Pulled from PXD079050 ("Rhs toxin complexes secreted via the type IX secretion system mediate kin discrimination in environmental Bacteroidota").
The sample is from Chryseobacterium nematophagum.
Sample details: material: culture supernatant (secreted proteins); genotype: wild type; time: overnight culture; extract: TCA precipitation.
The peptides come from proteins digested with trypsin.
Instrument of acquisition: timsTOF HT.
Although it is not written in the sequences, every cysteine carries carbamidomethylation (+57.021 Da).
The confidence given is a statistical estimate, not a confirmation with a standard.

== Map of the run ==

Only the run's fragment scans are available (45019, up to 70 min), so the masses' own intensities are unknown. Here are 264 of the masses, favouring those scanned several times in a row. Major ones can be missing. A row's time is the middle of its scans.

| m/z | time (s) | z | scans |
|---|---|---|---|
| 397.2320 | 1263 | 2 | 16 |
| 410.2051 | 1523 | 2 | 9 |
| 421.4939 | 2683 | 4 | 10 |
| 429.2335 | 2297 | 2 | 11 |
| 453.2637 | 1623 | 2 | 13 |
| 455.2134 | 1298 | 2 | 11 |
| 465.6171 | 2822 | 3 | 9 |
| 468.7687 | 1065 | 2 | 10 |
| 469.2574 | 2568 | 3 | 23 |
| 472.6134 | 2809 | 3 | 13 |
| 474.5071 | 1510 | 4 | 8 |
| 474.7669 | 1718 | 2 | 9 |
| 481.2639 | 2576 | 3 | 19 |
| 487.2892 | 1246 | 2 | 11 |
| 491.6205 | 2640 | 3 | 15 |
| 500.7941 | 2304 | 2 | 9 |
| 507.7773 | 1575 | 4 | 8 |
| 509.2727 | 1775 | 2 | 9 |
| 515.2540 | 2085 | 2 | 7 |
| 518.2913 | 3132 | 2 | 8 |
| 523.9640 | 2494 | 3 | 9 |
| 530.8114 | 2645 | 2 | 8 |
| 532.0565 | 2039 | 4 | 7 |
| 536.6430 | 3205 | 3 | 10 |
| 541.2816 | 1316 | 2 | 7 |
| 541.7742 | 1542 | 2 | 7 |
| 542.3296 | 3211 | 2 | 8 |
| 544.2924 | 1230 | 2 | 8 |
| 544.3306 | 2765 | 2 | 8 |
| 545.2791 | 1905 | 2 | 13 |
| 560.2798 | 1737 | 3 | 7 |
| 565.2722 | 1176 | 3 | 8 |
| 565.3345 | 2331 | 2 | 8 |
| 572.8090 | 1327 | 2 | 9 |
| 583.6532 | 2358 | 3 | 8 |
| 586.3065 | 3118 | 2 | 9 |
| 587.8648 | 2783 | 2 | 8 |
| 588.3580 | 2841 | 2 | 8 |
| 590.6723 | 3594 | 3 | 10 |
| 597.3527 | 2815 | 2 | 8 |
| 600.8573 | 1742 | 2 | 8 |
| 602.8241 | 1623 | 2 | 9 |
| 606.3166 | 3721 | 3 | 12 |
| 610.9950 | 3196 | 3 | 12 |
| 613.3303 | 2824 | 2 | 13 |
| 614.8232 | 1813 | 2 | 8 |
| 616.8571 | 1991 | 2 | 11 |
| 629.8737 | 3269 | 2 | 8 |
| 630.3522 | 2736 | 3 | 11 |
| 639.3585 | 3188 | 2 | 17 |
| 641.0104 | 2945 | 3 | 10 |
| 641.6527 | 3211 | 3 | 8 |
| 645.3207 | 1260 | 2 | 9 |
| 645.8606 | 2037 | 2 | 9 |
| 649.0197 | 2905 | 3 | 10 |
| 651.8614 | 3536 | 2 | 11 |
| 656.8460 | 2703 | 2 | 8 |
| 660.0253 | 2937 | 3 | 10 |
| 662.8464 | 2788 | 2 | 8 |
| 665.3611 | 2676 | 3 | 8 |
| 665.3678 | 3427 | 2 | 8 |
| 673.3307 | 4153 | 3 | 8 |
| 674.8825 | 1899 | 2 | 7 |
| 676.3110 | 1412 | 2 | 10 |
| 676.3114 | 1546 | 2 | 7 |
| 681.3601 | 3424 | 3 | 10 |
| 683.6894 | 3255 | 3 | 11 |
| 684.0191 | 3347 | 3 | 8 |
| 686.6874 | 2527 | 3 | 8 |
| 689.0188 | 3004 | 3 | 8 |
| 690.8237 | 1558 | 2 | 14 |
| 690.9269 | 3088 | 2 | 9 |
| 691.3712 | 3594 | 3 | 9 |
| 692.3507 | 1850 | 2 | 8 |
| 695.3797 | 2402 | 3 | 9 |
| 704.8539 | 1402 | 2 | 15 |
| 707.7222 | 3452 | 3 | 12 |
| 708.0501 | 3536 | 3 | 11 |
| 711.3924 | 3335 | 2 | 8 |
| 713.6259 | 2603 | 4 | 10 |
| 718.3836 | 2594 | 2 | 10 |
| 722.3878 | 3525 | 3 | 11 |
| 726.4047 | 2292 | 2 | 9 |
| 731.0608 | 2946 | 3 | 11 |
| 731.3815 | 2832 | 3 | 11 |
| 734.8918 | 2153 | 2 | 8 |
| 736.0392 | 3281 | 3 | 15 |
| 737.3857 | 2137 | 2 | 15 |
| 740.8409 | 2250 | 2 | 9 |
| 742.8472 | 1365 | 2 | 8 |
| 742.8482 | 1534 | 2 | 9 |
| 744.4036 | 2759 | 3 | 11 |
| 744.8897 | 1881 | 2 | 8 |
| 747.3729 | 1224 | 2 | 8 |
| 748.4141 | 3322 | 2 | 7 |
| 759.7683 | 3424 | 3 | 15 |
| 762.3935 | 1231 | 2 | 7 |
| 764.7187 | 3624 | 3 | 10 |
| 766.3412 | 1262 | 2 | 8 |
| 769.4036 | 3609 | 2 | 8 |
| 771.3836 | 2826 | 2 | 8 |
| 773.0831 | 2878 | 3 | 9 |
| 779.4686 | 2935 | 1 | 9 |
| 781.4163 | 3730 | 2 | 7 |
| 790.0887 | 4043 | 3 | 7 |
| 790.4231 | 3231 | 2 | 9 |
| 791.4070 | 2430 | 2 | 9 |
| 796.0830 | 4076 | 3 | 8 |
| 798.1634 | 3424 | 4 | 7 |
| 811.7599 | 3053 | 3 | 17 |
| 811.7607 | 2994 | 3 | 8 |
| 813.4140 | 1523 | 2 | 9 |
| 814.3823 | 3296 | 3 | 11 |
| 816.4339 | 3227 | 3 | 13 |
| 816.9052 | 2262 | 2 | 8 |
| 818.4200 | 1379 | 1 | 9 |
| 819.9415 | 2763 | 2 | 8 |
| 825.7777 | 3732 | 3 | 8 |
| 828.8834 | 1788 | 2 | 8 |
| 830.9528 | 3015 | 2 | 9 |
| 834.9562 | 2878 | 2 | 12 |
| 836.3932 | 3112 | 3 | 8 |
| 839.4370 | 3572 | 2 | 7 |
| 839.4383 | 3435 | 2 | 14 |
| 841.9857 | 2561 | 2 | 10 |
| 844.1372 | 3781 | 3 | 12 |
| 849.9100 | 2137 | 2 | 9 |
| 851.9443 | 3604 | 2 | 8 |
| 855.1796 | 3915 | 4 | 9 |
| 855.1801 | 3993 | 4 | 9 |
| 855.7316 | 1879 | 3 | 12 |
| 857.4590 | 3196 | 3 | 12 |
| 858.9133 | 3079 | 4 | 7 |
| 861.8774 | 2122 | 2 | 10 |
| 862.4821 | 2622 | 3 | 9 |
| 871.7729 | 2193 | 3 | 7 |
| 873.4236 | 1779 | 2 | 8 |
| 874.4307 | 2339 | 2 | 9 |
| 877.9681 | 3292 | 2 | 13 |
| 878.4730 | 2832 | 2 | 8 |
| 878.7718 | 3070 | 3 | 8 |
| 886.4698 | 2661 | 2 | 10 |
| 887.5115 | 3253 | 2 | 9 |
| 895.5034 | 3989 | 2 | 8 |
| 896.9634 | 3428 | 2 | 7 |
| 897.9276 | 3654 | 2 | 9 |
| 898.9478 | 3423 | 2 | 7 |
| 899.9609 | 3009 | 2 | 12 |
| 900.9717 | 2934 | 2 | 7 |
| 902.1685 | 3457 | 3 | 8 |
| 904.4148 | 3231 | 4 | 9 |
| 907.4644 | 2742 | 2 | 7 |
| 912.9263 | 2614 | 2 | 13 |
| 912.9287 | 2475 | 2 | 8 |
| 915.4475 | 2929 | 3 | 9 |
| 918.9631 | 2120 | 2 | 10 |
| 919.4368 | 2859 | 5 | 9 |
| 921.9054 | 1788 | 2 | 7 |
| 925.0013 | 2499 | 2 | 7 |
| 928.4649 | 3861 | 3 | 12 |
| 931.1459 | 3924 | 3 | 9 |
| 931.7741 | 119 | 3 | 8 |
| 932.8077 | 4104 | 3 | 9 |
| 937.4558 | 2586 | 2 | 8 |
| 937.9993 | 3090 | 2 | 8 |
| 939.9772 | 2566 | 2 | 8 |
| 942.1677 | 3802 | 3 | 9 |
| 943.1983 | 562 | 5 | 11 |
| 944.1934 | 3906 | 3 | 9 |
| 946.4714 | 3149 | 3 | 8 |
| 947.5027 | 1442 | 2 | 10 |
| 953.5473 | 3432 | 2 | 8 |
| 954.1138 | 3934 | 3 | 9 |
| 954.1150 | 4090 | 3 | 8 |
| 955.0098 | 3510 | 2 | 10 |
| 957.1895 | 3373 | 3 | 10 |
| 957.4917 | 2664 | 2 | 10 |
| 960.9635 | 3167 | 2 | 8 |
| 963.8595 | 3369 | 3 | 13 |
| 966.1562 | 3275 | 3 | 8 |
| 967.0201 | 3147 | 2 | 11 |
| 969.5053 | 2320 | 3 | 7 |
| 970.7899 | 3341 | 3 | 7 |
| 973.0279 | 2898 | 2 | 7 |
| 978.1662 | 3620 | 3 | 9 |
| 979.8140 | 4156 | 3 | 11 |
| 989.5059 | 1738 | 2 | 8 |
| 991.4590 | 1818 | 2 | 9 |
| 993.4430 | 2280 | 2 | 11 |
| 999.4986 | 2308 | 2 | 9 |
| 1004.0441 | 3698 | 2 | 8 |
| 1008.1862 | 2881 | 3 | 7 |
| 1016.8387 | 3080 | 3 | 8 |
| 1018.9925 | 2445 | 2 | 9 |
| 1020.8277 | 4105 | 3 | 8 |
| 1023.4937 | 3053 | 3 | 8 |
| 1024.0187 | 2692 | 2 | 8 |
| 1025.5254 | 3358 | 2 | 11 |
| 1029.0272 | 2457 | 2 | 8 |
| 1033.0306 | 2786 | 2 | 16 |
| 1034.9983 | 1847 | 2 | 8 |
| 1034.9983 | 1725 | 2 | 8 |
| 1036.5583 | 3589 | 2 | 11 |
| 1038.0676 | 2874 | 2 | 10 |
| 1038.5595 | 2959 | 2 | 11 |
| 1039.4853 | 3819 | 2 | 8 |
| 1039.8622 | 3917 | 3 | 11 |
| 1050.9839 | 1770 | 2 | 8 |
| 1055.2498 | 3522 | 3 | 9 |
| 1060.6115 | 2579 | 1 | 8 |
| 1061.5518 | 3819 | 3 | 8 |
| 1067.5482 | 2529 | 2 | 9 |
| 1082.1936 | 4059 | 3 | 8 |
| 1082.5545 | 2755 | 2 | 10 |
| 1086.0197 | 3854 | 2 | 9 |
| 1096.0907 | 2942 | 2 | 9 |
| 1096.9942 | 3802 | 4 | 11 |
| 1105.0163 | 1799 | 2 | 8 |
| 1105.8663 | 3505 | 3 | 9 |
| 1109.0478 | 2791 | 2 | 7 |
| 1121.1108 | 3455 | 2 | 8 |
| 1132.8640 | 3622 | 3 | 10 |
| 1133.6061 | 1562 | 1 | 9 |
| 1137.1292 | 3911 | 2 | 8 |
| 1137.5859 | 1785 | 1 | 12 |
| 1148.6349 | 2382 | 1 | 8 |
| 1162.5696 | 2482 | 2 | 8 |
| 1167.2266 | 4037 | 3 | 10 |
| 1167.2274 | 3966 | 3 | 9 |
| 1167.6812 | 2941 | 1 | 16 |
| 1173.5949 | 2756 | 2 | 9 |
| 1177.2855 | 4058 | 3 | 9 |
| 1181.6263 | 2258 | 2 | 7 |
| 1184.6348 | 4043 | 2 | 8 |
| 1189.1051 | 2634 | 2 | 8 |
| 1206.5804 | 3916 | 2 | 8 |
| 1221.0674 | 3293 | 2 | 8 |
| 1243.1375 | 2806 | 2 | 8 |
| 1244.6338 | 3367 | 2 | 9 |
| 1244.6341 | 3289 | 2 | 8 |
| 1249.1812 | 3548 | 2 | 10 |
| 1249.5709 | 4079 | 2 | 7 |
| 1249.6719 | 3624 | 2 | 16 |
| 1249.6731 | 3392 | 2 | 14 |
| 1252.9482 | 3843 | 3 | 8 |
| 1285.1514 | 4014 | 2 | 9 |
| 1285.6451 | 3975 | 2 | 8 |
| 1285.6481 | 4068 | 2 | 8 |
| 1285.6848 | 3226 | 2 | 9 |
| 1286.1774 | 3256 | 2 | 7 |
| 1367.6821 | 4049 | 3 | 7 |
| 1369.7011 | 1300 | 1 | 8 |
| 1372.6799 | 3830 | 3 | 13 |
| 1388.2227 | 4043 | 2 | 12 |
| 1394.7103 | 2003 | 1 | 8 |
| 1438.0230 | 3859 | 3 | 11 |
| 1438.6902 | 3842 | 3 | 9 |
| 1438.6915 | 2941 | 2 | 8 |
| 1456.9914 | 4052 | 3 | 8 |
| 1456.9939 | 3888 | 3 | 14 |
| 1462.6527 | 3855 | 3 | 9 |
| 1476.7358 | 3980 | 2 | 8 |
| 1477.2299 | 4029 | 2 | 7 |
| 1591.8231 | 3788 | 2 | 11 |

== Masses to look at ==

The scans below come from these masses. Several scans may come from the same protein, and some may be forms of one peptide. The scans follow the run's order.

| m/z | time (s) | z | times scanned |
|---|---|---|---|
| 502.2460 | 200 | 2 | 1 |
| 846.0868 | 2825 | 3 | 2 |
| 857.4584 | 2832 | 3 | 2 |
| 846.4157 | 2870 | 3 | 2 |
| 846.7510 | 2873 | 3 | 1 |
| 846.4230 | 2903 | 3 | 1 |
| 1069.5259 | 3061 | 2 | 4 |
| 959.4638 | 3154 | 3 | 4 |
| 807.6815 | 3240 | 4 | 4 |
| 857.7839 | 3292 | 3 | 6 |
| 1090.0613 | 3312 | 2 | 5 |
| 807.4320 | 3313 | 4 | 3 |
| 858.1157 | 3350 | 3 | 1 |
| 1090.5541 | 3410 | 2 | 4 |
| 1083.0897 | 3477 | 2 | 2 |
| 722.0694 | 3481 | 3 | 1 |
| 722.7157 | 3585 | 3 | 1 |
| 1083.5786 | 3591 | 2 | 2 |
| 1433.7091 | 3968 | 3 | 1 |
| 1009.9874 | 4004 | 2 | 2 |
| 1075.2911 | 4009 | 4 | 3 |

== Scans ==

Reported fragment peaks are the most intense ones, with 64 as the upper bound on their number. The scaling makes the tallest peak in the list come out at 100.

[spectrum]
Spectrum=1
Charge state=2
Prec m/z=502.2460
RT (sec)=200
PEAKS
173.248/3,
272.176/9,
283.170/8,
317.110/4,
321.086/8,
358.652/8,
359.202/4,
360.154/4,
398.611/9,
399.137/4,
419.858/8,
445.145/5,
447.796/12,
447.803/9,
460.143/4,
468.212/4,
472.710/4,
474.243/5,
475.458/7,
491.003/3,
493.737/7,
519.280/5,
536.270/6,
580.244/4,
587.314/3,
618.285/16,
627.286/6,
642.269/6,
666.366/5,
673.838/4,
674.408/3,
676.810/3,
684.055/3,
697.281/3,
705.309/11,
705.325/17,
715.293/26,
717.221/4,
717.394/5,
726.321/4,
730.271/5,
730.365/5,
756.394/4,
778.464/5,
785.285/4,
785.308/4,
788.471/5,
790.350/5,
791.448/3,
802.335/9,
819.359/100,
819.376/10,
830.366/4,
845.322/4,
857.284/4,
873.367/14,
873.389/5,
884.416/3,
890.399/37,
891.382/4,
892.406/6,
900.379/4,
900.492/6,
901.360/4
Matches:
* IANSDGSSPR: very high, 99%
From: Uncharacterized protein (D1632_05035, A0A3M7LFH3)
Peak annotations: 819.359 -> y8+ | 890.399 -> y9+ | 715.293 -> b8-NH3+ | 618.285 -> y6+ | 873.367 -> y9-NH3+ | 705.309 -> y7+ | 272.176 -> y2+ | 802.335 -> y8-NH3+ | 493.737 -> parent-NH3++ | 317.110 -> internal NSD | 359.202 -> y3+

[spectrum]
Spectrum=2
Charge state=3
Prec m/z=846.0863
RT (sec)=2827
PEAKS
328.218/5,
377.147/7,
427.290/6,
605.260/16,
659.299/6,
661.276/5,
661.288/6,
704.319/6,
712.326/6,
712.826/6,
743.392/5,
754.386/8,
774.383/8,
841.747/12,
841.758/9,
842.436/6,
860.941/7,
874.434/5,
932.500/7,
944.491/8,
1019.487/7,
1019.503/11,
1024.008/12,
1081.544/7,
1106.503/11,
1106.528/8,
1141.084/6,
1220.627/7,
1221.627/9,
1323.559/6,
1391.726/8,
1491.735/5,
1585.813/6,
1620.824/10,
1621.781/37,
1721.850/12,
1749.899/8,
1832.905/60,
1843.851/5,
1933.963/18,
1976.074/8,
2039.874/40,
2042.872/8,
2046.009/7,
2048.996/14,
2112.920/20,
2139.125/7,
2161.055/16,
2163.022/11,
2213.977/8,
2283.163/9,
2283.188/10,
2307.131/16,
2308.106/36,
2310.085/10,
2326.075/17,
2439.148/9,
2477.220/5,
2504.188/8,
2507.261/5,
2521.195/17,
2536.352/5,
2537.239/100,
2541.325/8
Matches:
* VEFNDVNVDNGILYAVGGDKNGAR: high, 90%
From: Uncharacterized protein (D1632_05035, A0A3M7LFH3)
Peak annotations: 1832.905 -> y18+ | 2308.106 -> y22+ | 605.260 -> b5+ | 2161.055 -> y21+ | 1024.008 -> y20++ | 1221.627 -> y12+ 13C | 774.383 -> y8+ | 944.491 -> y10+ | 1220.627 -> y12+ | 704.319 -> b6+

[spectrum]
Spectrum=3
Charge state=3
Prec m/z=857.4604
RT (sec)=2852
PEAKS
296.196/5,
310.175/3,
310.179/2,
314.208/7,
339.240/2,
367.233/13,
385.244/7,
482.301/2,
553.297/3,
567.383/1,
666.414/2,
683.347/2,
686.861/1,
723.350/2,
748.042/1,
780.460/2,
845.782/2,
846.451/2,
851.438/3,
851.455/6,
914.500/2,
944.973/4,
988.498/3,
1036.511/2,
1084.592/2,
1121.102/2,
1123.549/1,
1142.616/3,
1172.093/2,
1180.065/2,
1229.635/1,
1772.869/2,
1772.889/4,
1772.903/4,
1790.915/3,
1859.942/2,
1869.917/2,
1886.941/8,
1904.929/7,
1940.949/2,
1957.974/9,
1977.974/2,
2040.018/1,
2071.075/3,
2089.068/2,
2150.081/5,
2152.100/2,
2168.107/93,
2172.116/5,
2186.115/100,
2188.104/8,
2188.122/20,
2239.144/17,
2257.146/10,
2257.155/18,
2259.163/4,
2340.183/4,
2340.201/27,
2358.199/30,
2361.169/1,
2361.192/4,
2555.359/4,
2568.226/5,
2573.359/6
Matches:
* LVTAPLANGTFNTQDLTLFKDYK: very high, 99%
From: Uncharacterized protein (D1632_05035, A0A3M7LFH3)
Peak annotations: 2186.115 -> y19+ | 2168.107 -> y19-H2O+ | 2358.199 -> y21+ | 2239.144 -> y20-H2O+ | 367.233 -> b4-H2O+ | 2257.146 -> y20+ | 1957.974 -> y17-H2O+ | 1886.941 -> y16-H2O+ | 385.244 -> b4+ | 314.208 -> b3+ | 1904.929 -> y16+ | 851.455 -> parent-H2O+++ | 296.196 -> b3-H2O+ | 2340.183 -> y21-H2O+ | 1772.889 -> y15-H2O+ | 310.175 -> y2+ | 988.498 -> y17++ | 2071.075 -> y18-H2O+ | 553.297 -> y4+ | 1790.915 -> y15+ | 1142.616 -> y9+ | 2089.068 -> y18+ | 780.460 -> b8+ | 683.347 -> y5-NH3+ | 914.500 -> y7+ | 482.301 -> b5+ | 666.414 -> b7+ | 1036.511 -> y18-NH3++

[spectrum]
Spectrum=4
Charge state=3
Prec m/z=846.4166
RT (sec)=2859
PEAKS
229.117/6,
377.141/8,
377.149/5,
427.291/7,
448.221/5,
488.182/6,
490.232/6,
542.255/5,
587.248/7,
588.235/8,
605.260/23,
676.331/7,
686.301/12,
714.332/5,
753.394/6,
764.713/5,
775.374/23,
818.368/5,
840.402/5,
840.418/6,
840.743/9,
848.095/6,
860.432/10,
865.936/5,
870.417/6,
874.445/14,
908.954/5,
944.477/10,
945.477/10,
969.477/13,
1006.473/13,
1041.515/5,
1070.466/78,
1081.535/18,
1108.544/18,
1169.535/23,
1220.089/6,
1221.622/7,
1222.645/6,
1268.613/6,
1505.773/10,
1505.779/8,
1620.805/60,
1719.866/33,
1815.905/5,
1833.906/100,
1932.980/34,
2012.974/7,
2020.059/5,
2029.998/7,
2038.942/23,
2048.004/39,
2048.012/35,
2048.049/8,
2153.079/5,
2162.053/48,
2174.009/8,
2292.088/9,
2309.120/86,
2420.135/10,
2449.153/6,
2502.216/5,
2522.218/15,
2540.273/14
Relative to scan 2, this peptide measures about 0.99 Da heavier. Shared peaks include that scan's b5+. Moved by the same mass: that scan's y8+ to 775.374, y10+ to 945.477, y12+ to 1221.622, y18+ to 1833.906, y21+ to 2162.053.
Matches:
* VEFNDVNVDNGILYAVGGDKN[Deamidated]GAR: high, 90%
From: Uncharacterized protein (D1632_05035, A0A3M7LFH3)
Peak annotations: 1833.906 -> y18+ | 2309.120 -> y22+ | 1620.805 -> y16+ | 2162.053 -> y21+ | 2048.004 -> y20+ | 1932.980 -> y19+ | 1719.866 -> y17+ | 605.260 -> b5+ | 775.374 -> y8+ | 1081.535 -> y21++ | 1108.544 -> y11+ | 874.445 -> y9+ | 945.477 -> y10+ | 2420.135 -> y23-H2O+ | 1505.773 -> y15+ | 860.432 -> y17++ | 840.743 -> parent-NH3+++ | 2292.088 -> b22+ | 588.235 -> b5-NH3+ | 587.248 -> b5-H2O+ | 2029.998 -> y20-H2O+ | 1221.622 -> y12+ | 840.418 -> parent-H2O+++ | 229.117 -> b2+ | 490.232 -> b4+ | 753.394 -> y15++ | 818.368 -> b7+ | 1815.905 -> y18-H2O+ | 908.954 -> y18-NH3++ | 377.149 -> internal FND

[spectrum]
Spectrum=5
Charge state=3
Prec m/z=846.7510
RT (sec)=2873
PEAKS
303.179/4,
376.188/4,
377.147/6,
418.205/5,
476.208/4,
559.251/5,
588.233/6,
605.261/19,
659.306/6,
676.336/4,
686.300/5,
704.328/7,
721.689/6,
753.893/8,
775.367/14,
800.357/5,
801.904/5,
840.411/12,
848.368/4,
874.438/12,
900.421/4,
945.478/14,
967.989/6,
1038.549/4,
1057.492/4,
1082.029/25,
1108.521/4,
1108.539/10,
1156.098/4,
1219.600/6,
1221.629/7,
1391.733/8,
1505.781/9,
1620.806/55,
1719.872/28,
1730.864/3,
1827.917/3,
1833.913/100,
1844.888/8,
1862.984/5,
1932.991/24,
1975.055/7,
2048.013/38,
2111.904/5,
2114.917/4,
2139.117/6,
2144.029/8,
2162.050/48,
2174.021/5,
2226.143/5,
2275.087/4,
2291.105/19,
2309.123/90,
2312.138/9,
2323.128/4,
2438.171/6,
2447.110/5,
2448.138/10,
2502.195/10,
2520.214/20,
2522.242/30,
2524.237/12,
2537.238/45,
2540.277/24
Matches:
* VEFNDVNVDNGILYAVGGDKN[Deamidated]GAR at M+1: high, 90%
From: Uncharacterized protein (D1632_05035, A0A3M7LFH3)
Peak annotations: 1833.913 -> y18+ | 2309.123 -> y22+ | 1620.806 -> y16+ | 2162.050 -> y21+ | 2537.238 -> parent+ | 2048.013 -> y20+ | 1719.872 -> y17+ | 1932.991 -> y19+ | 2291.105 -> y22-H2O+ | 605.261 -> b5+ | 945.478 -> y10+ | 775.367 -> y8+ | 874.438 -> y9+ | 840.411 -> parent-H2O+++ | 1108.539 -> y11+ | 1505.781 -> y15+ | 1391.733 -> y14+ | 2144.029 -> y21-H2O+ | 1221.629 -> y12+ | 704.328 -> b6+ | 1219.600 -> y23++ | 377.147 -> internal FND | 588.233 -> b5-NH3+ | 2438.171 -> y23+ | 801.904 -> y16-H2O++ | 800.357 -> b7-H2O+ | 418.205 -> y4+ | 900.421 -> b8-NH3+ | 676.336 -> a6+ | 376.188 -> b3+ | 303.179 -> y3+

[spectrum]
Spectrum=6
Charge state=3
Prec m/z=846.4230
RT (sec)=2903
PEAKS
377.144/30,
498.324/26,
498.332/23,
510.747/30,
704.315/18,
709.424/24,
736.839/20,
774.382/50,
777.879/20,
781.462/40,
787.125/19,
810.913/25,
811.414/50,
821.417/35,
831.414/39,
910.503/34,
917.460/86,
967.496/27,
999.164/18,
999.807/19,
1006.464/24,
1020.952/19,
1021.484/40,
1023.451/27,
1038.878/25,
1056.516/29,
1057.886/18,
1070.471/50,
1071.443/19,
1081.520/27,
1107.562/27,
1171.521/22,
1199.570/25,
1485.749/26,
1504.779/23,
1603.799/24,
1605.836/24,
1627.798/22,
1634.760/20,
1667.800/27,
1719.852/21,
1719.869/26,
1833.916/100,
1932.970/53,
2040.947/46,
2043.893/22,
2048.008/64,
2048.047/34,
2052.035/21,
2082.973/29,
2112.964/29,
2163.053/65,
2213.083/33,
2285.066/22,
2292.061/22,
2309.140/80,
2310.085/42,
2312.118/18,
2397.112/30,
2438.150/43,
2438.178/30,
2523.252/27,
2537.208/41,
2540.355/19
The same precursor as scan 4. A modification may sit on another residue here, which would move the fragments between the two sites. Shared peaks include scan 4's b22+, y17+, y18+, y19+, y20+, y21++ and y22+.
Matches:
* VEFNDVNVDN[Deamidated]GILYAVGGDKNGAR: moderate, 70%
From: Uncharacterized protein (D1632_05035, A0A3M7LFH3), if the peptide is right
Peak annotations: 1833.916 -> y18+ | 917.460 -> y18++ | 2309.140 -> y22+ | 2048.008 -> y20+ | 1932.970 -> y19+ | 774.382 -> y8+ | 2438.150 -> y23+ | 377.144 -> internal FND | 1107.562 -> y11+ | 1081.520 -> y21++ | 1719.869 -> y17+ | 810.913 -> y16++ | 1603.799 -> y16-NH3+ | 2292.061 -> b22+ | 704.315 -> b6+

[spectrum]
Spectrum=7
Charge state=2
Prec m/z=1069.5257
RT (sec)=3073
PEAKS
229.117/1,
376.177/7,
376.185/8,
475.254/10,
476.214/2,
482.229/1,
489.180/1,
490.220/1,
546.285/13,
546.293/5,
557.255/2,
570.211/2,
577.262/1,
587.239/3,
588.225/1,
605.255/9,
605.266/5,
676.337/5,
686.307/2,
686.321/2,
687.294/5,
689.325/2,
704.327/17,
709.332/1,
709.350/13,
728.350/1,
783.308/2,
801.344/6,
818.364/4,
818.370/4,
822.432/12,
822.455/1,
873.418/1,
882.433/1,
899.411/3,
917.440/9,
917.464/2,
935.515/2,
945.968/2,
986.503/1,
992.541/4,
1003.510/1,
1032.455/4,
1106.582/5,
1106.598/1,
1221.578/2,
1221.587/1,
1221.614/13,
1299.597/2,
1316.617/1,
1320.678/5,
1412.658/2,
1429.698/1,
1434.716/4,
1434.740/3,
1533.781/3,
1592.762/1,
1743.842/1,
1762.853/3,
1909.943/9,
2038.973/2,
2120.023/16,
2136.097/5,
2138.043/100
Compared with scan 2, this peptide measures about 398.20 Da lighter. Recurring here: scan 2's b5+ and b6+. Moved by the same mass: that scan's y10+ to 546.285 (y6+ here), y12+ to 822.432 (y8+ here), y18+ to 1434.716 (y14+ here), y22+ to 1909.943 (y18+ here).
Matches:
* VEFNDVNVDNGILYAVGGDK: very high, 99%
From: Uncharacterized protein (D1632_05035, A0A3M7LFH3)
Peak annotations: 2138.043 -> parent+ | 704.327 -> b6+ | 709.350 -> y7+ | 1221.614 -> y12+ | 546.285 -> y6+ | 822.432 -> y8+ | 475.254 -> y5+ | 1909.943 -> y18+ | 605.255 -> b5+ | 917.440 -> b8+ | 376.185 -> b3+ | 801.344 -> b7-NH3+ | 1320.678 -> y13+ | 1106.582 -> y11+ | 687.294 -> b6-NH3+ | 1434.716 -> y14+ | 818.370 -> b7+ | 1032.455 -> b9+ | 992.541 -> y10+ | 1762.853 -> b16+ | 587.239 -> b5-H2O+ | 899.411 -> b8-H2O+ | 1533.781 -> y15+ | 686.321 -> b6-H2O+ | 2038.973 -> y19+ | 935.515 -> y9+ | 1412.658 -> b13-NH3+ | 1299.597 -> b12-NH3+ | 476.214 -> internal FNDV | 588.225 -> b5-NH3+ | 577.262 -> a5+ | 1592.762 -> b14+ | 873.418 -> y17-NH3++ | 1429.698 -> b13+ | 1316.617 -> b12+ | 229.117 -> b2+

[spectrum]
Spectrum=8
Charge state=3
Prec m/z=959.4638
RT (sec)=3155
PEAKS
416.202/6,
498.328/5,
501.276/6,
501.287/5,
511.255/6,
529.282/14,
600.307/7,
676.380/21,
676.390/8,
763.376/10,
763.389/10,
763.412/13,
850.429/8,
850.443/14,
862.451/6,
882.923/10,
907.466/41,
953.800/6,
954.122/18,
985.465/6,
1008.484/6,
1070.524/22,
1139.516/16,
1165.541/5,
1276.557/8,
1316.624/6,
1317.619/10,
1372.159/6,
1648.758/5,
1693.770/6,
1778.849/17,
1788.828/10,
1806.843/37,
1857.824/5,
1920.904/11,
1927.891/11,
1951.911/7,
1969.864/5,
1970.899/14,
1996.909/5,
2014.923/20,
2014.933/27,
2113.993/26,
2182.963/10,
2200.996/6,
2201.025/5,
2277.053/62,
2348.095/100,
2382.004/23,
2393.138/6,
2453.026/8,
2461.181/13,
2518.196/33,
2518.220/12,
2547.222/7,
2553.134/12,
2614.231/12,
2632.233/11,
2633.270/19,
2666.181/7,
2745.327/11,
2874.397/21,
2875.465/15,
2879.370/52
Matches:
* MLNGLAYVSYHTNDNLYGSSPYGALR: very high, 99%
From: Uncharacterized protein (D1632_05035, A0A3M7LFH3)
Peak annotations: 2348.095 -> y21+ | 2277.053 -> y20+ | 907.466 -> y9+ | 1806.843 -> b16+ | 2518.196 -> y23+ | 2113.993 -> b19+ | 1070.524 -> y10+ | 676.380 -> y6+ | 2014.923 -> y18+ | 1778.849 -> a16+ | 850.443 -> y8+ | 529.282 -> b5+ | 763.412 -> y7+ | 2461.181 -> y22+ | 2614.231 -> y24-H2O+ | 2632.233 -> y24+ | 1927.891 -> y17+ | 2745.327 -> y25+ | 2182.963 -> b20-H2O+ | 882.923 -> y16++ | 763.376 -> b7+ | 1788.828 -> b16-H2O+ | 1951.911 -> b17-H2O+ | 1693.770 -> b15+ | 416.202 -> b4+ | 1316.624 -> y24++ | 862.451 -> b8+ | 2200.996 -> b20+ | 953.800 -> parent-NH3+++ | 985.465 -> b17++ | 1996.909 -> y18-H2O+ | 501.287 -> a5+ | 1165.541 -> y21-H2O++

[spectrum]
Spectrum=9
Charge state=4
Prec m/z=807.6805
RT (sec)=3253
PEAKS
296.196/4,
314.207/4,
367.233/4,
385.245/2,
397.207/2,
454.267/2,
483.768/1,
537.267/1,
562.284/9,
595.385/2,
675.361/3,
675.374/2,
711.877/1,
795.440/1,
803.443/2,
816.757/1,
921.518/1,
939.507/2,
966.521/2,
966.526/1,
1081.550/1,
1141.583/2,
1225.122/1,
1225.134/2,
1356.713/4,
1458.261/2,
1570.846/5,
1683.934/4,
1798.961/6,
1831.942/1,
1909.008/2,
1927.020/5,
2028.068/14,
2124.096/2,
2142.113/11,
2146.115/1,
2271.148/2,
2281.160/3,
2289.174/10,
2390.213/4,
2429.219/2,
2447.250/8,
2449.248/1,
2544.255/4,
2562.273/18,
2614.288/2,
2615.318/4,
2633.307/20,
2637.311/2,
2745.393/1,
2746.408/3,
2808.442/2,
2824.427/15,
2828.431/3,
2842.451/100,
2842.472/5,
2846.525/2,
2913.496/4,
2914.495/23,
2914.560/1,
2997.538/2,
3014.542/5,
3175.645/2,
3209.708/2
Against scan 3, the neutral mass is about 657.33 Da heavier. The peaks in common include that scan's b3+ and b4+. Moved by the same mass: scan 3's y16+ to 2562.273 (y23+ here), y18+ to 2746.408 (y25+ here), y20+ to 2914.495 (y27+ here).
Matches:
* LVTAPLAN[Deamidated]GTFNTQDLTLFKDYKLPSSSGK: high, 90%
* LVTAPLANGTFNTQDLTLFKDYKLPSSSGK at M+1: very low, 10%
From: Uncharacterized protein (D1632_05035, A0A3M7LFH3)
Peak annotations under the best match: 2914.495 -> y27+ | 2633.307 -> y24+ | 2562.273 -> y23+ | 2028.068 -> y18+ | 2142.113 -> y19+ | 2289.174 -> y20+ | 562.284 -> y6+ | 2447.250 -> y22+ | 1798.961 -> y16+ | 1927.020 -> y17+ | 1570.846 -> y14+ | 1683.934 -> y15+ | 2544.255 -> y23-H2O+ | 1356.713 -> y12+ | 2615.318 -> y24-H2O+ | 2390.213 -> y21+ | 367.233 -> b4-H2O+ | 314.207 -> b3+ | 296.196 -> b3-H2O+ | 2746.408 -> y25+ | 675.361 -> y7+ | 2997.538 -> y28-H2O+ | 385.245 -> b4+ | 2124.096 -> y19-H2O+ | 397.207 -> internal PLAN[Deamidated] | 2271.148 -> y20-H2O+ | 595.385 -> b6+ | 939.507 -> b10+ | 1909.008 -> y17-H2O+ | 2429.219 -> y22-H2O+ | 966.526 -> y9+ | 1081.550 -> y10+ | 483.768 -> y9++

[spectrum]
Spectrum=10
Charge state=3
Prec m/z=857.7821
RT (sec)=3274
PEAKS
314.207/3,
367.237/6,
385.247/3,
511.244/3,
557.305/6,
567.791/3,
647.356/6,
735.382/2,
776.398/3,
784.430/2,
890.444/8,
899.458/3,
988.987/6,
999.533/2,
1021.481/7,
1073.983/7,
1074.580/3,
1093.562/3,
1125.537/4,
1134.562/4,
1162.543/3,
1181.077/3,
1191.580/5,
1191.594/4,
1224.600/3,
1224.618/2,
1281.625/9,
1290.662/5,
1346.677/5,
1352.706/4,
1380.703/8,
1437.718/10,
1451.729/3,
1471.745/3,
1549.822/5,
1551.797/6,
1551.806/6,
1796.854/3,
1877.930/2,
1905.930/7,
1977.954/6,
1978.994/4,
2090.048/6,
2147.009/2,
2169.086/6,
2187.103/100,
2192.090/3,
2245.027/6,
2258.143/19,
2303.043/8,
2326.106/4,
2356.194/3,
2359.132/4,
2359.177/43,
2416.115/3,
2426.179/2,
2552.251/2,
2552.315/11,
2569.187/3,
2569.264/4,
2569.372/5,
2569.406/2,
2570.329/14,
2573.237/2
Compared with scan 3, this peptide measures about 0.97 Da heavier. The peaks in common include scan 3's b3+ and b4+. Shifted by that mass, divided by the ion's charge: scan 3's y16+ to 1905.930, y17++ to 988.987, y18+ to 2090.048, y19+ to 2187.103, y20+ to 2258.143.
Matches:
* LVTAPLAN[Deamidated]GTFNTQDLTLFKDYK: low, 60%
* LVTAPLANGTFNTQ[Deamidated]DLTLFKDYK: very low, 10%
* LVTAPLANGTFN[Deamidated]TQDLTLFKDYK: very low, 5%
From: Uncharacterized protein (D1632_05035, A0A3M7LFH3), if the peptide is right
Peak annotations under the best match: 2187.103 -> y19+ | 2359.177 -> y21+ | 2258.143 -> y20+ | 1905.930 -> y16+ | 2090.048 -> y18+ | 367.237 -> b4-H2O+ | 2169.086 -> y19-H2O+ | 988.987 -> y17++ | 385.247 -> b4+ | 314.207 -> b3+

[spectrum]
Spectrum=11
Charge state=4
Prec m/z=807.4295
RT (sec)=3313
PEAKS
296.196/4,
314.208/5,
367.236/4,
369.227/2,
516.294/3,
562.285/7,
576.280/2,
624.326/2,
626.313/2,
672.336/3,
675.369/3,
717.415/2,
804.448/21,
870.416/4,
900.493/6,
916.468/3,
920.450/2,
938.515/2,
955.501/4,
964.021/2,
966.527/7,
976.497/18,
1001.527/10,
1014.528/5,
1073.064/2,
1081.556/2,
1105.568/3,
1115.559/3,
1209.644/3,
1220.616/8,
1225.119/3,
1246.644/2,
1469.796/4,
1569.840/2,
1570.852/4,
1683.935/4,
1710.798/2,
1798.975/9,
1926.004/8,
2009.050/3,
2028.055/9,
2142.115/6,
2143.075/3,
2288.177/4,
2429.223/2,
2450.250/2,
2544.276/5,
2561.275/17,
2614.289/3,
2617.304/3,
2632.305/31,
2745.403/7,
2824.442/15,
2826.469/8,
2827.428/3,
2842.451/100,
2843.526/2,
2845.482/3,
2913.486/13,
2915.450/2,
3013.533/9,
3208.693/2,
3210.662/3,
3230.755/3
Against scan 9, this peptide measures about 1.00 Da lighter. Shared peaks include scan 9's y7+, y9+, y10+, y14+, y15+, y16+, y18+ and y19+. Moved by the same mass: that scan's b10+ to 938.515, y23+ to 2561.275, y24+ to 2632.305, y25+ to 2745.403, y27+ to 2913.486.
Matches:
* LVTAPLANGTFNTQDLTLFKDYKLPSSSGK: very high, 99%
From: Uncharacterized protein (D1632_05035, A0A3M7LFH3)
Peak annotations: 2842.451 -> y26+ | 2632.305 -> y24+ | 2561.275 -> y23+ | 2824.442 -> y26-H2O+ | 2913.486 -> y27+ | 1798.975 -> y16+ | 2028.055 -> y18+ | 562.285 -> y6+ | 2745.403 -> y25+ | 966.527 -> y9+ | 2142.115 -> y19+ | 2544.276 -> y23-NH3+ | 314.208 -> b3+ | 1014.528 -> y18++ | 1469.796 -> y13+ | 955.501 -> y17-NH3++ | 367.236 -> b4-H2O+ | 1570.852 -> y14+ | 1683.935 -> y15+ | 296.196 -> b3-H2O+ | 2614.289 -> y24-H2O+ | 675.369 -> y7+ | 1209.644 -> y11+ | 2429.223 -> y22-H2O+ | 964.021 -> y17++ | 1081.556 -> y10+ | 938.515 -> b10+

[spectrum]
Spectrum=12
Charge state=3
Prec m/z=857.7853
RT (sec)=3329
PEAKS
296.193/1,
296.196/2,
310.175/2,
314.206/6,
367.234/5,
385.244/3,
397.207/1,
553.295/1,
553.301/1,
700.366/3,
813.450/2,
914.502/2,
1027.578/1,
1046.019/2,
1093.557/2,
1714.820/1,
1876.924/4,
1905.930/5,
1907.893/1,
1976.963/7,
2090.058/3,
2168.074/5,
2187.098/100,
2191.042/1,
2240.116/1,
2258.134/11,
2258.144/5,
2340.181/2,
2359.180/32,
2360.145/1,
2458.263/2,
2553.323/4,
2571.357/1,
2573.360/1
Compared with scan 3, the neutral mass is about 0.97 Da heavier. The peaks in common include scan 3's b3+, b4+, y2+, y4+ and y7+. Shifted by that mass: that scan's y16+ to 1905.930, y18+ to 2090.058, y19+ to 2187.098, y20+ to 2258.134, y21+ to 2359.180.
Matches:
* LVTAPLAN[Deamidated]GTFNTQDLTLFKDYK: moderate, 70%
* LVTAPLANGTFNTQ[Deamidated]DLTLFKDYK: very low, 10%
* LVTAPLANGTFN[Deamidated]TQDLTLFKDYK: very low, 10%
From: Uncharacterized protein (D1632_05035, A0A3M7LFH3)
Peak annotations under the best match: 2187.098 -> y19+ | 2359.180 -> y21+ | 2258.134 -> y20+ | 1976.963 -> y17+ | 314.206 -> b3+ | 1905.930 -> y16+ | 367.234 -> b4-H2O+ | 2090.058 -> y18+ | 385.244 -> b4+ | 700.366 -> y5+ | 296.196 -> b3-H2O+ | 310.175 -> y2+ | 914.502 -> y7+ | 2458.263 -> y22+ | 813.450 -> y6+ | 2240.116 -> y20-H2O+ | 397.207 -> internal PLAN[Deamidated] | 553.301 -> y4+ | 1027.578 -> y8+

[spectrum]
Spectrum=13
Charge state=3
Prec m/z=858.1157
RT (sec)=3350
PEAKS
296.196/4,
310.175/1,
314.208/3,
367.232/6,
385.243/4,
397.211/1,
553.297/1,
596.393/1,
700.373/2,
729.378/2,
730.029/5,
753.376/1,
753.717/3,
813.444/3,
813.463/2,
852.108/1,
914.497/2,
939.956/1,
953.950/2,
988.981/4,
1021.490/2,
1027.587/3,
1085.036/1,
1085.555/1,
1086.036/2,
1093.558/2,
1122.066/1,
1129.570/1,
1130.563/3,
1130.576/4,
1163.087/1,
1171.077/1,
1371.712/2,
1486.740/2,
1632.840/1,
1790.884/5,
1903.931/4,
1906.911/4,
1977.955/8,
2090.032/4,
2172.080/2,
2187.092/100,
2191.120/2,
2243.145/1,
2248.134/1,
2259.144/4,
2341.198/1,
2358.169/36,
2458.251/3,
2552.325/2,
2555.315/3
Matches:
* LVTAPLAN[Deamidated]GTFNTQDLTLFKDYK at M+1: moderate, 75%
* LVTAPLANGTFN[Deamidated]TQDLTLFKDYK at M+1: very low, 10%
From: Uncharacterized protein (D1632_05035, A0A3M7LFH3)
Peak annotations under the best match: 2187.092 -> y19+ | 367.232 -> b4-H2O+ | 1790.884 -> y15+ | 988.981 -> y17++ | 2090.032 -> y18+ | 296.196 -> b3-H2O+ | 385.243 -> b4+ | 314.208 -> b3+ | 753.717 -> y20+++ 13C | 2458.251 -> y22+ | 813.444 -> y6+ | 1027.587 -> y8+ | 700.373 -> y5+ | 914.497 -> y7+ | 1371.712 -> y11+ | 1171.077 -> y21-H2O++ | 553.297 -> y4+ | 852.108 -> parent-NH3+++ | 1129.570 -> y20++ | 310.175 -> y2+ | 753.376 -> y20+++ | 1085.036 -> y19-H2O++ | 2341.198 -> y21-H2O+ | 1632.840 -> y13+

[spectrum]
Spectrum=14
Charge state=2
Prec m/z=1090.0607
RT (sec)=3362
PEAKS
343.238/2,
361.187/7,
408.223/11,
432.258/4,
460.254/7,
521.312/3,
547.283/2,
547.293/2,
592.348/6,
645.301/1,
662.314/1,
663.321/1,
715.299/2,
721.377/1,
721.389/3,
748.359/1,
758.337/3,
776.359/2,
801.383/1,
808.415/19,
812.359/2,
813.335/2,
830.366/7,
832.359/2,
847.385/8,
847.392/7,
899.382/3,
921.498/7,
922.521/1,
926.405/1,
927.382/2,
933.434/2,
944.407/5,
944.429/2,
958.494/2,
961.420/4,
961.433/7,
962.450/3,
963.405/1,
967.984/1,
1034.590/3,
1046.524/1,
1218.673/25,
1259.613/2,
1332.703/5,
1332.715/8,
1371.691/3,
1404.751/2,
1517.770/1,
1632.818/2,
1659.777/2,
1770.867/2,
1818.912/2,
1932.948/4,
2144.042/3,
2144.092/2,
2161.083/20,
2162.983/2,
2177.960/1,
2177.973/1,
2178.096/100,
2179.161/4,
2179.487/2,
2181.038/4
Matches:
* VFNVSDNANPSLISEAIFNK: very high, 99%
From: Uncharacterized protein (D1632_05035, A0A3M7LFH3)
Peak annotations: 1218.673 -> y11+ | 808.415 -> y7+ | 408.223 -> y3+ | 1332.715 -> y12+ | 361.187 -> b3+ | 830.366 -> b8-NH3+ | 460.254 -> b4+ | 847.392 -> b8+ | 961.433 -> b9+ | 921.498 -> y8+ | 592.348 -> y5+ | 944.407 -> b9-NH3+ | 1932.948 -> y18+ | 432.258 -> a4+ | 1034.590 -> y9+ | 1371.691 -> b13+ | 521.312 -> y4+ | 758.337 -> b7-H2O+ | 721.389 -> y6+ | 776.359 -> b7+ | 1818.912 -> y17+ | 547.283 -> b5+ | 1632.818 -> y15+ | 933.434 -> a9+ | 748.359 -> a7+ | 662.314 -> b6+ | 1517.770 -> y14+

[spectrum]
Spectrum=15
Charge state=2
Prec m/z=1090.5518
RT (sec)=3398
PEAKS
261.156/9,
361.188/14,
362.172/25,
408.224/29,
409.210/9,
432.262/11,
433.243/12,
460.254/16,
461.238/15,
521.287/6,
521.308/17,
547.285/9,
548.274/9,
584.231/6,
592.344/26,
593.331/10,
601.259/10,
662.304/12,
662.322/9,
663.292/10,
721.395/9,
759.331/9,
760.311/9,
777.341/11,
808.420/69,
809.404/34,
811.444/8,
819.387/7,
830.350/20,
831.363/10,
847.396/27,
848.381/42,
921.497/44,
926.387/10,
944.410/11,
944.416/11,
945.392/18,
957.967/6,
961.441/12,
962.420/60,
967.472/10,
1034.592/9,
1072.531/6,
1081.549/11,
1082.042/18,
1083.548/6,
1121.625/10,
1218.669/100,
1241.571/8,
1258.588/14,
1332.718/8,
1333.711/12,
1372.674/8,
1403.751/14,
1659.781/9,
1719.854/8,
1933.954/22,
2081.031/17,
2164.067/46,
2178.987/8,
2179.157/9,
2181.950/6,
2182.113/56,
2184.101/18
Compared with scan 14, this peptide measures about 0.98 Da heavier. Recurring here: that scan's y4+, y5+, y6+, y7+, y8+, y9+, y11+ and y12+. Shifted by that mass: that scan's b3+ to 362.172, b4+ to 461.238, b5+ to 548.274, b6+ to 663.292, b7+ to 777.341.
Matches:
* VFN[Deamidated]VSDNANPSLISEAIFNK: very high, 98%
From: Uncharacterized protein (D1632_05035, A0A3M7LFH3)
Peak annotations: 1218.669 -> y11+ | 808.420 -> y7+ | 962.420 -> b9+ | 921.497 -> y8+ | 848.381 -> b8+ | 408.224 -> y3+ | 592.344 -> y5+ | 362.172 -> b3+ | 1933.954 -> y18+ | 1082.042 -> parent-NH3++ | 945.392 -> b9-NH3+ | 521.308 -> y4+ | 2081.031 -> y19+ | 461.238 -> b4+ | 1403.751 -> y13+ | 433.243 -> a4+ | 1333.711 -> y12+ 13C | 944.410 -> b9-H2O+ | 777.341 -> b7+ | 1081.549 -> parent-H2O++ | 663.292 -> b6+ | 967.472 -> y18++ | 831.363 -> b8-NH3+ | 1121.625 -> y10+ | 759.331 -> b7-H2O+ | 1659.781 -> b16+ | 261.156 -> y2+ | 1034.592 -> y9+ | 548.274 -> b5+ | 721.395 -> y6+ | 760.311 -> b7-NH3+ | 1241.571 -> b12-H2O+ | 1332.718 -> y12+ | 1719.854 -> y16+ | 1372.674 -> b13+

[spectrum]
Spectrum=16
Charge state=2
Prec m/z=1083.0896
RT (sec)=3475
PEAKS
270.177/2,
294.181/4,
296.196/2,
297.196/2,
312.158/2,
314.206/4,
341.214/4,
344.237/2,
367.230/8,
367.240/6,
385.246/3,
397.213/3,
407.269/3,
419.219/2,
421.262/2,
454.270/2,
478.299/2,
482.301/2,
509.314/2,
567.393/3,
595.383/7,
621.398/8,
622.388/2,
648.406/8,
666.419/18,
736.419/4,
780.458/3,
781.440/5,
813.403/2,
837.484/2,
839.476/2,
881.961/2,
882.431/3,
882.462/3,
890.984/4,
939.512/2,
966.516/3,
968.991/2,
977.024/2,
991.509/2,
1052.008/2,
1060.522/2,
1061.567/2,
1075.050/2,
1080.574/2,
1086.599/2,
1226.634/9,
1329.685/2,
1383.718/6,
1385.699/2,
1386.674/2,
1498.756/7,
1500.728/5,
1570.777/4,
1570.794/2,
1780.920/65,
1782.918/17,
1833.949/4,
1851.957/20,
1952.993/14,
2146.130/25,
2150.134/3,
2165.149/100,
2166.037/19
Against scan 9, this peptide measures about 1062.53 Da lighter. Shared peaks include scan 9's b3+, b4+ and b6+. Shifted by that mass: scan 9's y12+ to 294.181 (y2+ here), y15+ to 621.398 (y5+ here), y16+ to 736.419 (y6+ here), y24+ to 1570.777 (y14+ here), y27+ to 1851.957 (y17+ here).
Matches:
* LVTAPLANGTFNTQ[Deamidated]DLTLFK: moderate, 75%
* LVTAPLAN[Deamidated]GTFNTQDLTLFK: very low, 5%
From: Uncharacterized protein (D1632_05035, A0A3M7LFH3)
Peak annotations under the best match: 2165.149 -> parent+ | 1780.920 -> y16+ | 1851.957 -> y17+ | 666.419 -> b7+ | 1952.993 -> y18+ | 367.230 -> b4-H2O+ | 648.406 -> b7-H2O+ | 621.398 -> y5+ | 595.383 -> b6+ | 294.181 -> y2+ | 1570.777 -> y14+ | 736.419 -> y6+ | 314.206 -> b3+ | 1833.949 -> y17-H2O+ | 407.269 -> y3+ | 882.462 -> y16-H2O++ 13C | 966.516 -> y8+ | 780.458 -> b8+ | 385.246 -> b4+ | 482.301 -> b5+ | 1080.574 -> y9+ | 296.196 -> b3-H2O+ | 881.961 -> y16-H2O++ | 1385.699 -> y12+ | 837.484 -> b9+

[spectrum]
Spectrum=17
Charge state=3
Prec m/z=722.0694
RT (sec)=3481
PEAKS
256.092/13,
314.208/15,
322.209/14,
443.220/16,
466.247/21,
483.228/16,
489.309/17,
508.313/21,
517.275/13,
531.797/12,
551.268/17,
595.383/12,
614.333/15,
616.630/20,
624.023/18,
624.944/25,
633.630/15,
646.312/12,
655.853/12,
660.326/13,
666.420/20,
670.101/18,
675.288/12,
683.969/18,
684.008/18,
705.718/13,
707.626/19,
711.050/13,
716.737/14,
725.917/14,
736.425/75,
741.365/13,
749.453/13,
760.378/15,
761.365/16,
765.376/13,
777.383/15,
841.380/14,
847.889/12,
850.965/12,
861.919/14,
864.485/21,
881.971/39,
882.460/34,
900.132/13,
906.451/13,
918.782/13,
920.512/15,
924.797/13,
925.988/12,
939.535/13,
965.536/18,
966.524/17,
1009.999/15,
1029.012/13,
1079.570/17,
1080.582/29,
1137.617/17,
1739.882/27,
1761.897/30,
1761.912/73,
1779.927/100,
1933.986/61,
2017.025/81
Compared with scan 3, the neutral mass is about 406.17 Da lighter. The peaks in common include scan 3's b3+ and b7+. Shifted by that mass: scan 3's y19+ to 1779.927 (y16+ here).
Matches:
* LVTAPLANGTFNTQDLTLFK: high, 90%
From: Uncharacterized protein (D1632_05035, A0A3M7LFH3)
Peak annotations: 1779.927 -> y16+ | 736.425 -> y6+ | 1761.912 -> y16-H2O+ | 508.313 -> y4+ | 864.485 -> y7+ | 666.420 -> b7+ | 965.536 -> y8+ | 1079.570 -> y9+ | 314.208 -> b3+ | 741.365 -> y13-NH3++ | 925.988 -> y17++ | 595.383 -> b6+

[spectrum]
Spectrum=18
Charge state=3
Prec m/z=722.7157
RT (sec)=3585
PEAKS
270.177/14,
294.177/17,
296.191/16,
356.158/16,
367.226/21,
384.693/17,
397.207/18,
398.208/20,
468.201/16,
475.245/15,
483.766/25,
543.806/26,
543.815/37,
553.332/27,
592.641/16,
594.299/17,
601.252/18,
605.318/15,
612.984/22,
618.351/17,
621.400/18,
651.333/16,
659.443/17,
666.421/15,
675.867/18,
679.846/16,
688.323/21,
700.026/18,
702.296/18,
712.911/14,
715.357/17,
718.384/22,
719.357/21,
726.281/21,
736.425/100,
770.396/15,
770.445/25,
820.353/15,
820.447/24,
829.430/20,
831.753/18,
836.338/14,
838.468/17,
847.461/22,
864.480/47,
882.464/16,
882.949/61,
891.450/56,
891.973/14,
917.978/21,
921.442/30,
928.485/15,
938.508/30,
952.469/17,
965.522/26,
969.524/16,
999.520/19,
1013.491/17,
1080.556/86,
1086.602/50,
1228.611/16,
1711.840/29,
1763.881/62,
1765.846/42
Relative to scan 17, the neutral mass is about 1.94 Da heavier. Shared peaks include scan 17's b7+, y6+, y7+ and y8+.
Matches:
* LVTAPLAN[Deamidated]GTFN[Deamidated]TQDLTLFK: moderate, 80%
From: Uncharacterized protein (D1632_05035, A0A3M7LFH3), if the peptide is right
Peak annotations: 736.425 -> y6+ | 1080.556 -> y9+ | 1763.881 -> y16-H2O+ | 882.949 -> y16-NH3++ | 891.450 -> y16++ | 1086.602 -> b11+ | 864.480 -> y7+ | 965.522 -> y8+ | 820.447 -> b9-H2O+ | 847.461 -> y7-NH3+ | 917.978 -> y17-H2O++ | 621.400 -> y5+ | 397.207 -> internal PLAN[Deamidated] | 838.468 -> b9+ | 294.177 -> y2+ | 296.191 -> b3-H2O+ | 605.318 -> y10-H2O++ | 666.421 -> b7+

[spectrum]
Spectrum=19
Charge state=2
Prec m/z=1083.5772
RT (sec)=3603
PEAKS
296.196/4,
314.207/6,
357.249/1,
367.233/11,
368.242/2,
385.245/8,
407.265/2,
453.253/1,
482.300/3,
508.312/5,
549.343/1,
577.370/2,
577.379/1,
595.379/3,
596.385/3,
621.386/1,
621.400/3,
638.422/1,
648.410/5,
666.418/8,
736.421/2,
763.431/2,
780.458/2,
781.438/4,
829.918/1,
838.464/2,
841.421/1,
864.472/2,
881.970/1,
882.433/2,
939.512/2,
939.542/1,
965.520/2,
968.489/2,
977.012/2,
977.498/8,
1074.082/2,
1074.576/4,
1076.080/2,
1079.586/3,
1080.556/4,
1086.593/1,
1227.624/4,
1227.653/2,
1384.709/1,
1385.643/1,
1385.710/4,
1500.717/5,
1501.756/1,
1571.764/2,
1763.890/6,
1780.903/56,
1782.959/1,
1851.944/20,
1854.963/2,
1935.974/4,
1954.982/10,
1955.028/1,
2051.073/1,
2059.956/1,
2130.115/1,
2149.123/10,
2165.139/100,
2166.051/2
Against scan 17, the neutral mass is about 1.95 Da heavier. Shared peaks include that scan's b3+, b6+, b7+, y4+, y6+, y7+ and y8+.
Matches:
* LVTAPLAN[Deamidated]GTFN[Deamidated]TQDLTLFK: high, 95%
From: Uncharacterized protein (D1632_05035, A0A3M7LFH3)
Peak annotations: 367.233 -> b4-H2O+ | 666.418 -> b7+ | 385.245 -> b4+ | 977.498 -> y18++ | 1763.890 -> y16-H2O+ | 314.207 -> b3+ | 1500.717 -> y13+ | 648.410 -> b7-H2O+ | 508.312 -> y4+ | 781.438 -> b8+ | 1385.710 -> y12+ | 1074.576 -> parent-H2O++ | 1080.556 -> y9+ | 296.196 -> b3-H2O+ | 1227.624 -> y10+ | 1935.974 -> y18-H2O+ | 482.300 -> b5+ | 621.400 -> y5+ | 595.379 -> b6+ | 407.265 -> y3+ | 939.512 -> b10+ | 965.520 -> y8+ | 1854.963 -> b18-H2O+ | 763.431 -> b8-H2O+ | 864.472 -> y7+ | 838.464 -> b9+ | 577.370 -> b6-H2O+ | 736.421 -> y6+ | 968.489 -> y18-H2O++ | 882.433 -> y16-H2O++ | 1571.764 -> y14+ | 638.422 -> a7+ | 357.249 -> a4+ | 1086.593 -> b11+

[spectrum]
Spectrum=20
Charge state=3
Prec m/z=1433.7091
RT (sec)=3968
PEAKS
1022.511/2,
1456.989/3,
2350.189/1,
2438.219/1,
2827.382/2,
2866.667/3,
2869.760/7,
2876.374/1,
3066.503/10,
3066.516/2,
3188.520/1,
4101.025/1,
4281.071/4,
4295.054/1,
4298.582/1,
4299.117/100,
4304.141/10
Matches: no peptide assigned

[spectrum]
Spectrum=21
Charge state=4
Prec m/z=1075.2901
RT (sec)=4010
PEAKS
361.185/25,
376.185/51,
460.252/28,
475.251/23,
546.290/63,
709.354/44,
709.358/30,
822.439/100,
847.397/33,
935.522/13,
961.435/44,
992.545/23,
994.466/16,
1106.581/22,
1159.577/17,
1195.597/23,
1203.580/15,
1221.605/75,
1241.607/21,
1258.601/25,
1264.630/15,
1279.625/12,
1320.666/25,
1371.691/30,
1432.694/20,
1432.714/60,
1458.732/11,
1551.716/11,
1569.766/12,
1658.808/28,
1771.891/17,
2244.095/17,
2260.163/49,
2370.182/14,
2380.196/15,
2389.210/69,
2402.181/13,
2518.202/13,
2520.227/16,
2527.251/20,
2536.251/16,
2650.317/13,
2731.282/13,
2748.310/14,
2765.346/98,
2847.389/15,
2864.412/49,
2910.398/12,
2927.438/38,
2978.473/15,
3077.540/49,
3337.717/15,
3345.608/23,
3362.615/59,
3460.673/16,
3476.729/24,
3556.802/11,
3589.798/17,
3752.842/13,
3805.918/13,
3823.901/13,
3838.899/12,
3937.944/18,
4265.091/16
Relative to scan 14, the neutral mass is about 2119.02 Da heavier. The peaks in common include that scan's b3+, b4+, b8+, b9+ and b13+. Shifted by that mass: scan 14's y3+ to 2527.251 (y23+ here), y7+ to 2927.438 (y27+ here), y11+ to 3337.717 (y31+ here), y17+ to 3937.944 (y37+ here).
Matches:
* VFNVSDNANPSLISEAIFNKVEFNDVNVDNGILYAVGGDK: very high, 99%
From: Uncharacterized protein (D1632_05035, A0A3M7LFH3)
Peak annotations: 822.439 -> y8+ | 2765.346 -> b25+ | 1221.605 -> y12+ | 2389.210 -> b22+ | 546.290 -> y6+ | 1432.714 -> b26++ | 376.185 -> y4+ | 3077.540 -> b28+ | 2864.412 -> b26+ | 2260.163 -> b21+ | 709.354 -> y7+ | 961.435 -> b9+ | 2927.438 -> y27+ | 847.397 -> b8+ | 1371.691 -> b13+ | 460.252 -> b4+ | 1658.808 -> b16+ | 1320.666 -> y13+ | 361.185 -> b3+ | 1258.601 -> b12+ | 3476.729 -> b32+ | 3345.608 -> b31-H2O+ | 992.545 -> y10+ | 475.251 -> y5+ | 1106.581 -> y11+ | 2527.251 -> y23+ | 3937.944 -> y37+ | 1771.891 -> b17+ | 3589.798 -> b33+ | 2536.251 -> b23+ | 2380.196 -> y22+ | 2847.389 -> b26-NH3+ | 2978.473 -> b27+ | 3337.717 -> y31+ | 2748.310 -> b25-NH3+ | 2650.317 -> b24+ | 3752.842 -> b34+ | 3823.901 -> b35+ | 3805.918 -> b35-H2O+ | 935.522 -> y9+ | 1569.766 -> b15-H2O+ | 3838.899 -> y36+ | 2910.398 -> y27-NH3+ | 1458.732 -> b14+

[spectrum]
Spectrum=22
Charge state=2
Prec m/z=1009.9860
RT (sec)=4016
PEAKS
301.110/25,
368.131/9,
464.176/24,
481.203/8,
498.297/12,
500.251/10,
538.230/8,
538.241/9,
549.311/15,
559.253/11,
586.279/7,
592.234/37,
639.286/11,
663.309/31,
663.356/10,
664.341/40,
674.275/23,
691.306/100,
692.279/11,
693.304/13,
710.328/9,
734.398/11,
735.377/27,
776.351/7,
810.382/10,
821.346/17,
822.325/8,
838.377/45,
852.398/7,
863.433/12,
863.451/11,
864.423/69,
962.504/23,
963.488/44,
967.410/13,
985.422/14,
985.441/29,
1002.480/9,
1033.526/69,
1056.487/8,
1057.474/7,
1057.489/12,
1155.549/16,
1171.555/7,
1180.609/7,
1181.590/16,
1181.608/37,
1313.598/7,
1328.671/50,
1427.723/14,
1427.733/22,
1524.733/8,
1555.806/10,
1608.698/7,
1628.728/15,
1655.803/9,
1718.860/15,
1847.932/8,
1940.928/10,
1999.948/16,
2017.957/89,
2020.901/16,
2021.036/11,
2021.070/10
Matches:
* NDAYQVFFAVEAN[Deamidated]GAFVR: very high, 98%
From: Uncharacterized protein (D1632_05035, A0A3M7LFH3)
Peak annotations: 691.306 -> b6+ | 864.423 -> y8+ | 1328.671 -> y12+ | 838.377 -> b7+ | 963.488 -> y9+ | 664.341 -> y6+ | 592.234 -> b5+ | 663.309 -> a6+ | 985.441 -> b8+ | 735.377 -> y7+ | 301.110 -> b3+ | 464.176 -> b4+ | 674.275 -> b6-NH3+ | 1427.733 -> y13+ | 821.346 -> b7-NH3+ | 1155.549 -> b10+ | 1181.590 -> y11+ | 1718.860 -> y15+ | 549.311 -> y5+ | 1555.806 -> y14+ | 810.382 -> a7+ | 1056.487 -> b9+

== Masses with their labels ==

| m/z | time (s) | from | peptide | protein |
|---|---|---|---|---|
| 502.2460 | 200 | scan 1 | IANSDGSSPR | Uncharacterized protein (A0A3M7LFH3) |
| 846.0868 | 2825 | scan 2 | VEFNDVNVDNGILYAVGGDKNGAR | Uncharacterized protein (A0A3M7LFH3) |
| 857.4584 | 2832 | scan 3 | LVTAPLANGTFNTQDLTLFKDYK | Uncharacterized protein (A0A3M7LFH3) |
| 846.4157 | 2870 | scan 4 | VEFNDVNVDNGILYAVGGDKN[Deamidated]GAR | Uncharacterized protein (A0A3M7LFH3) |
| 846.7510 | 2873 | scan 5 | VEFNDVNVDNGILYAVGGDKN[Deamidated]GAR at M+1 | Uncharacterized protein (A0A3M7LFH3) |
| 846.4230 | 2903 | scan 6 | VEFNDVNVDN[Deamidated]GILYAVGGDKNGAR (uncertain) | Uncharacterized protein (A0A3M7LFH3), if the peptide is right |
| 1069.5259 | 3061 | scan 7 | VEFNDVNVDNGILYAVGGDK | Uncharacterized protein (A0A3M7LFH3) |
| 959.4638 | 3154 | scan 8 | MLNGLAYVSYHTNDNLYGSSPYGALR | Uncharacterized protein (A0A3M7LFH3) |
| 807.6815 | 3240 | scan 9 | LVTAPLAN[Deamidated]GTFNTQDLTLFKDYKLPSSSGK | Uncharacterized protein (A0A3M7LFH3) |
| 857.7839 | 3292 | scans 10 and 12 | LVTAPLAN[Deamidated]GTFNTQDLTLFKDYK (site uncertain) | Uncharacterized protein (A0A3M7LFH3) |
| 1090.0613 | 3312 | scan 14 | VFNVSDNANPSLISEAIFNK | Uncharacterized protein (A0A3M7LFH3) |
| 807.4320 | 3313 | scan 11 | LVTAPLANGTFNTQDLTLFKDYKLPSSSGK | Uncharacterized protein (A0A3M7LFH3) |
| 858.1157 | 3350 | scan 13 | LVTAPLAN[Deamidated]GTFNTQDLTLFKDYK at M+1 (uncertain) | Uncharacterized protein (A0A3M7LFH3) |
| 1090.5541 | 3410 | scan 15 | VFN[Deamidated]VSDNANPSLISEAIFNK | Uncharacterized protein (A0A3M7LFH3) |
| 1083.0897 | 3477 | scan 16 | LVTAPLANGTFNTQ[Deamidated]DLTLFK (site uncertain) | Uncharacterized protein (A0A3M7LFH3) |
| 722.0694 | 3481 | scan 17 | LVTAPLANGTFNTQDLTLFK | Uncharacterized protein (A0A3M7LFH3) |
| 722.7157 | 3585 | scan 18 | LVTAPLAN[Deamidated]GTFN[Deamidated]TQDLTLFK (uncertain) | Uncharacterized protein (A0A3M7LFH3), if the peptide is right |
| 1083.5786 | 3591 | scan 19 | LVTAPLAN[Deamidated]GTFN[Deamidated]TQDLTLFK | Uncharacterized protein (A0A3M7LFH3) |
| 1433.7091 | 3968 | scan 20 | unknown | - |
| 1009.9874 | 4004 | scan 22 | NDAYQVFFAVEAN[Deamidated]GAFVR | Uncharacterized protein (A0A3M7LFH3) |
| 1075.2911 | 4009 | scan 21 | VFNVSDNANPSLISEAIFNKVEFNDVNVDNGILYAVGGDK | Uncharacterized protein (A0A3M7LFH3) |

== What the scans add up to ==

- Scans 1, 2, 3, 4, 5, 7, 8, 9, 11, 12, 13, 14, 15, 16, 17, 19, 21 and 22: 10 peptides of Uncharacterized protein (D1632_05035, A0A3M7LFH3). These scans cover residues 428-527 and 575-602 of its 733 residues. Scans 6, 10 and 18 may belong here too.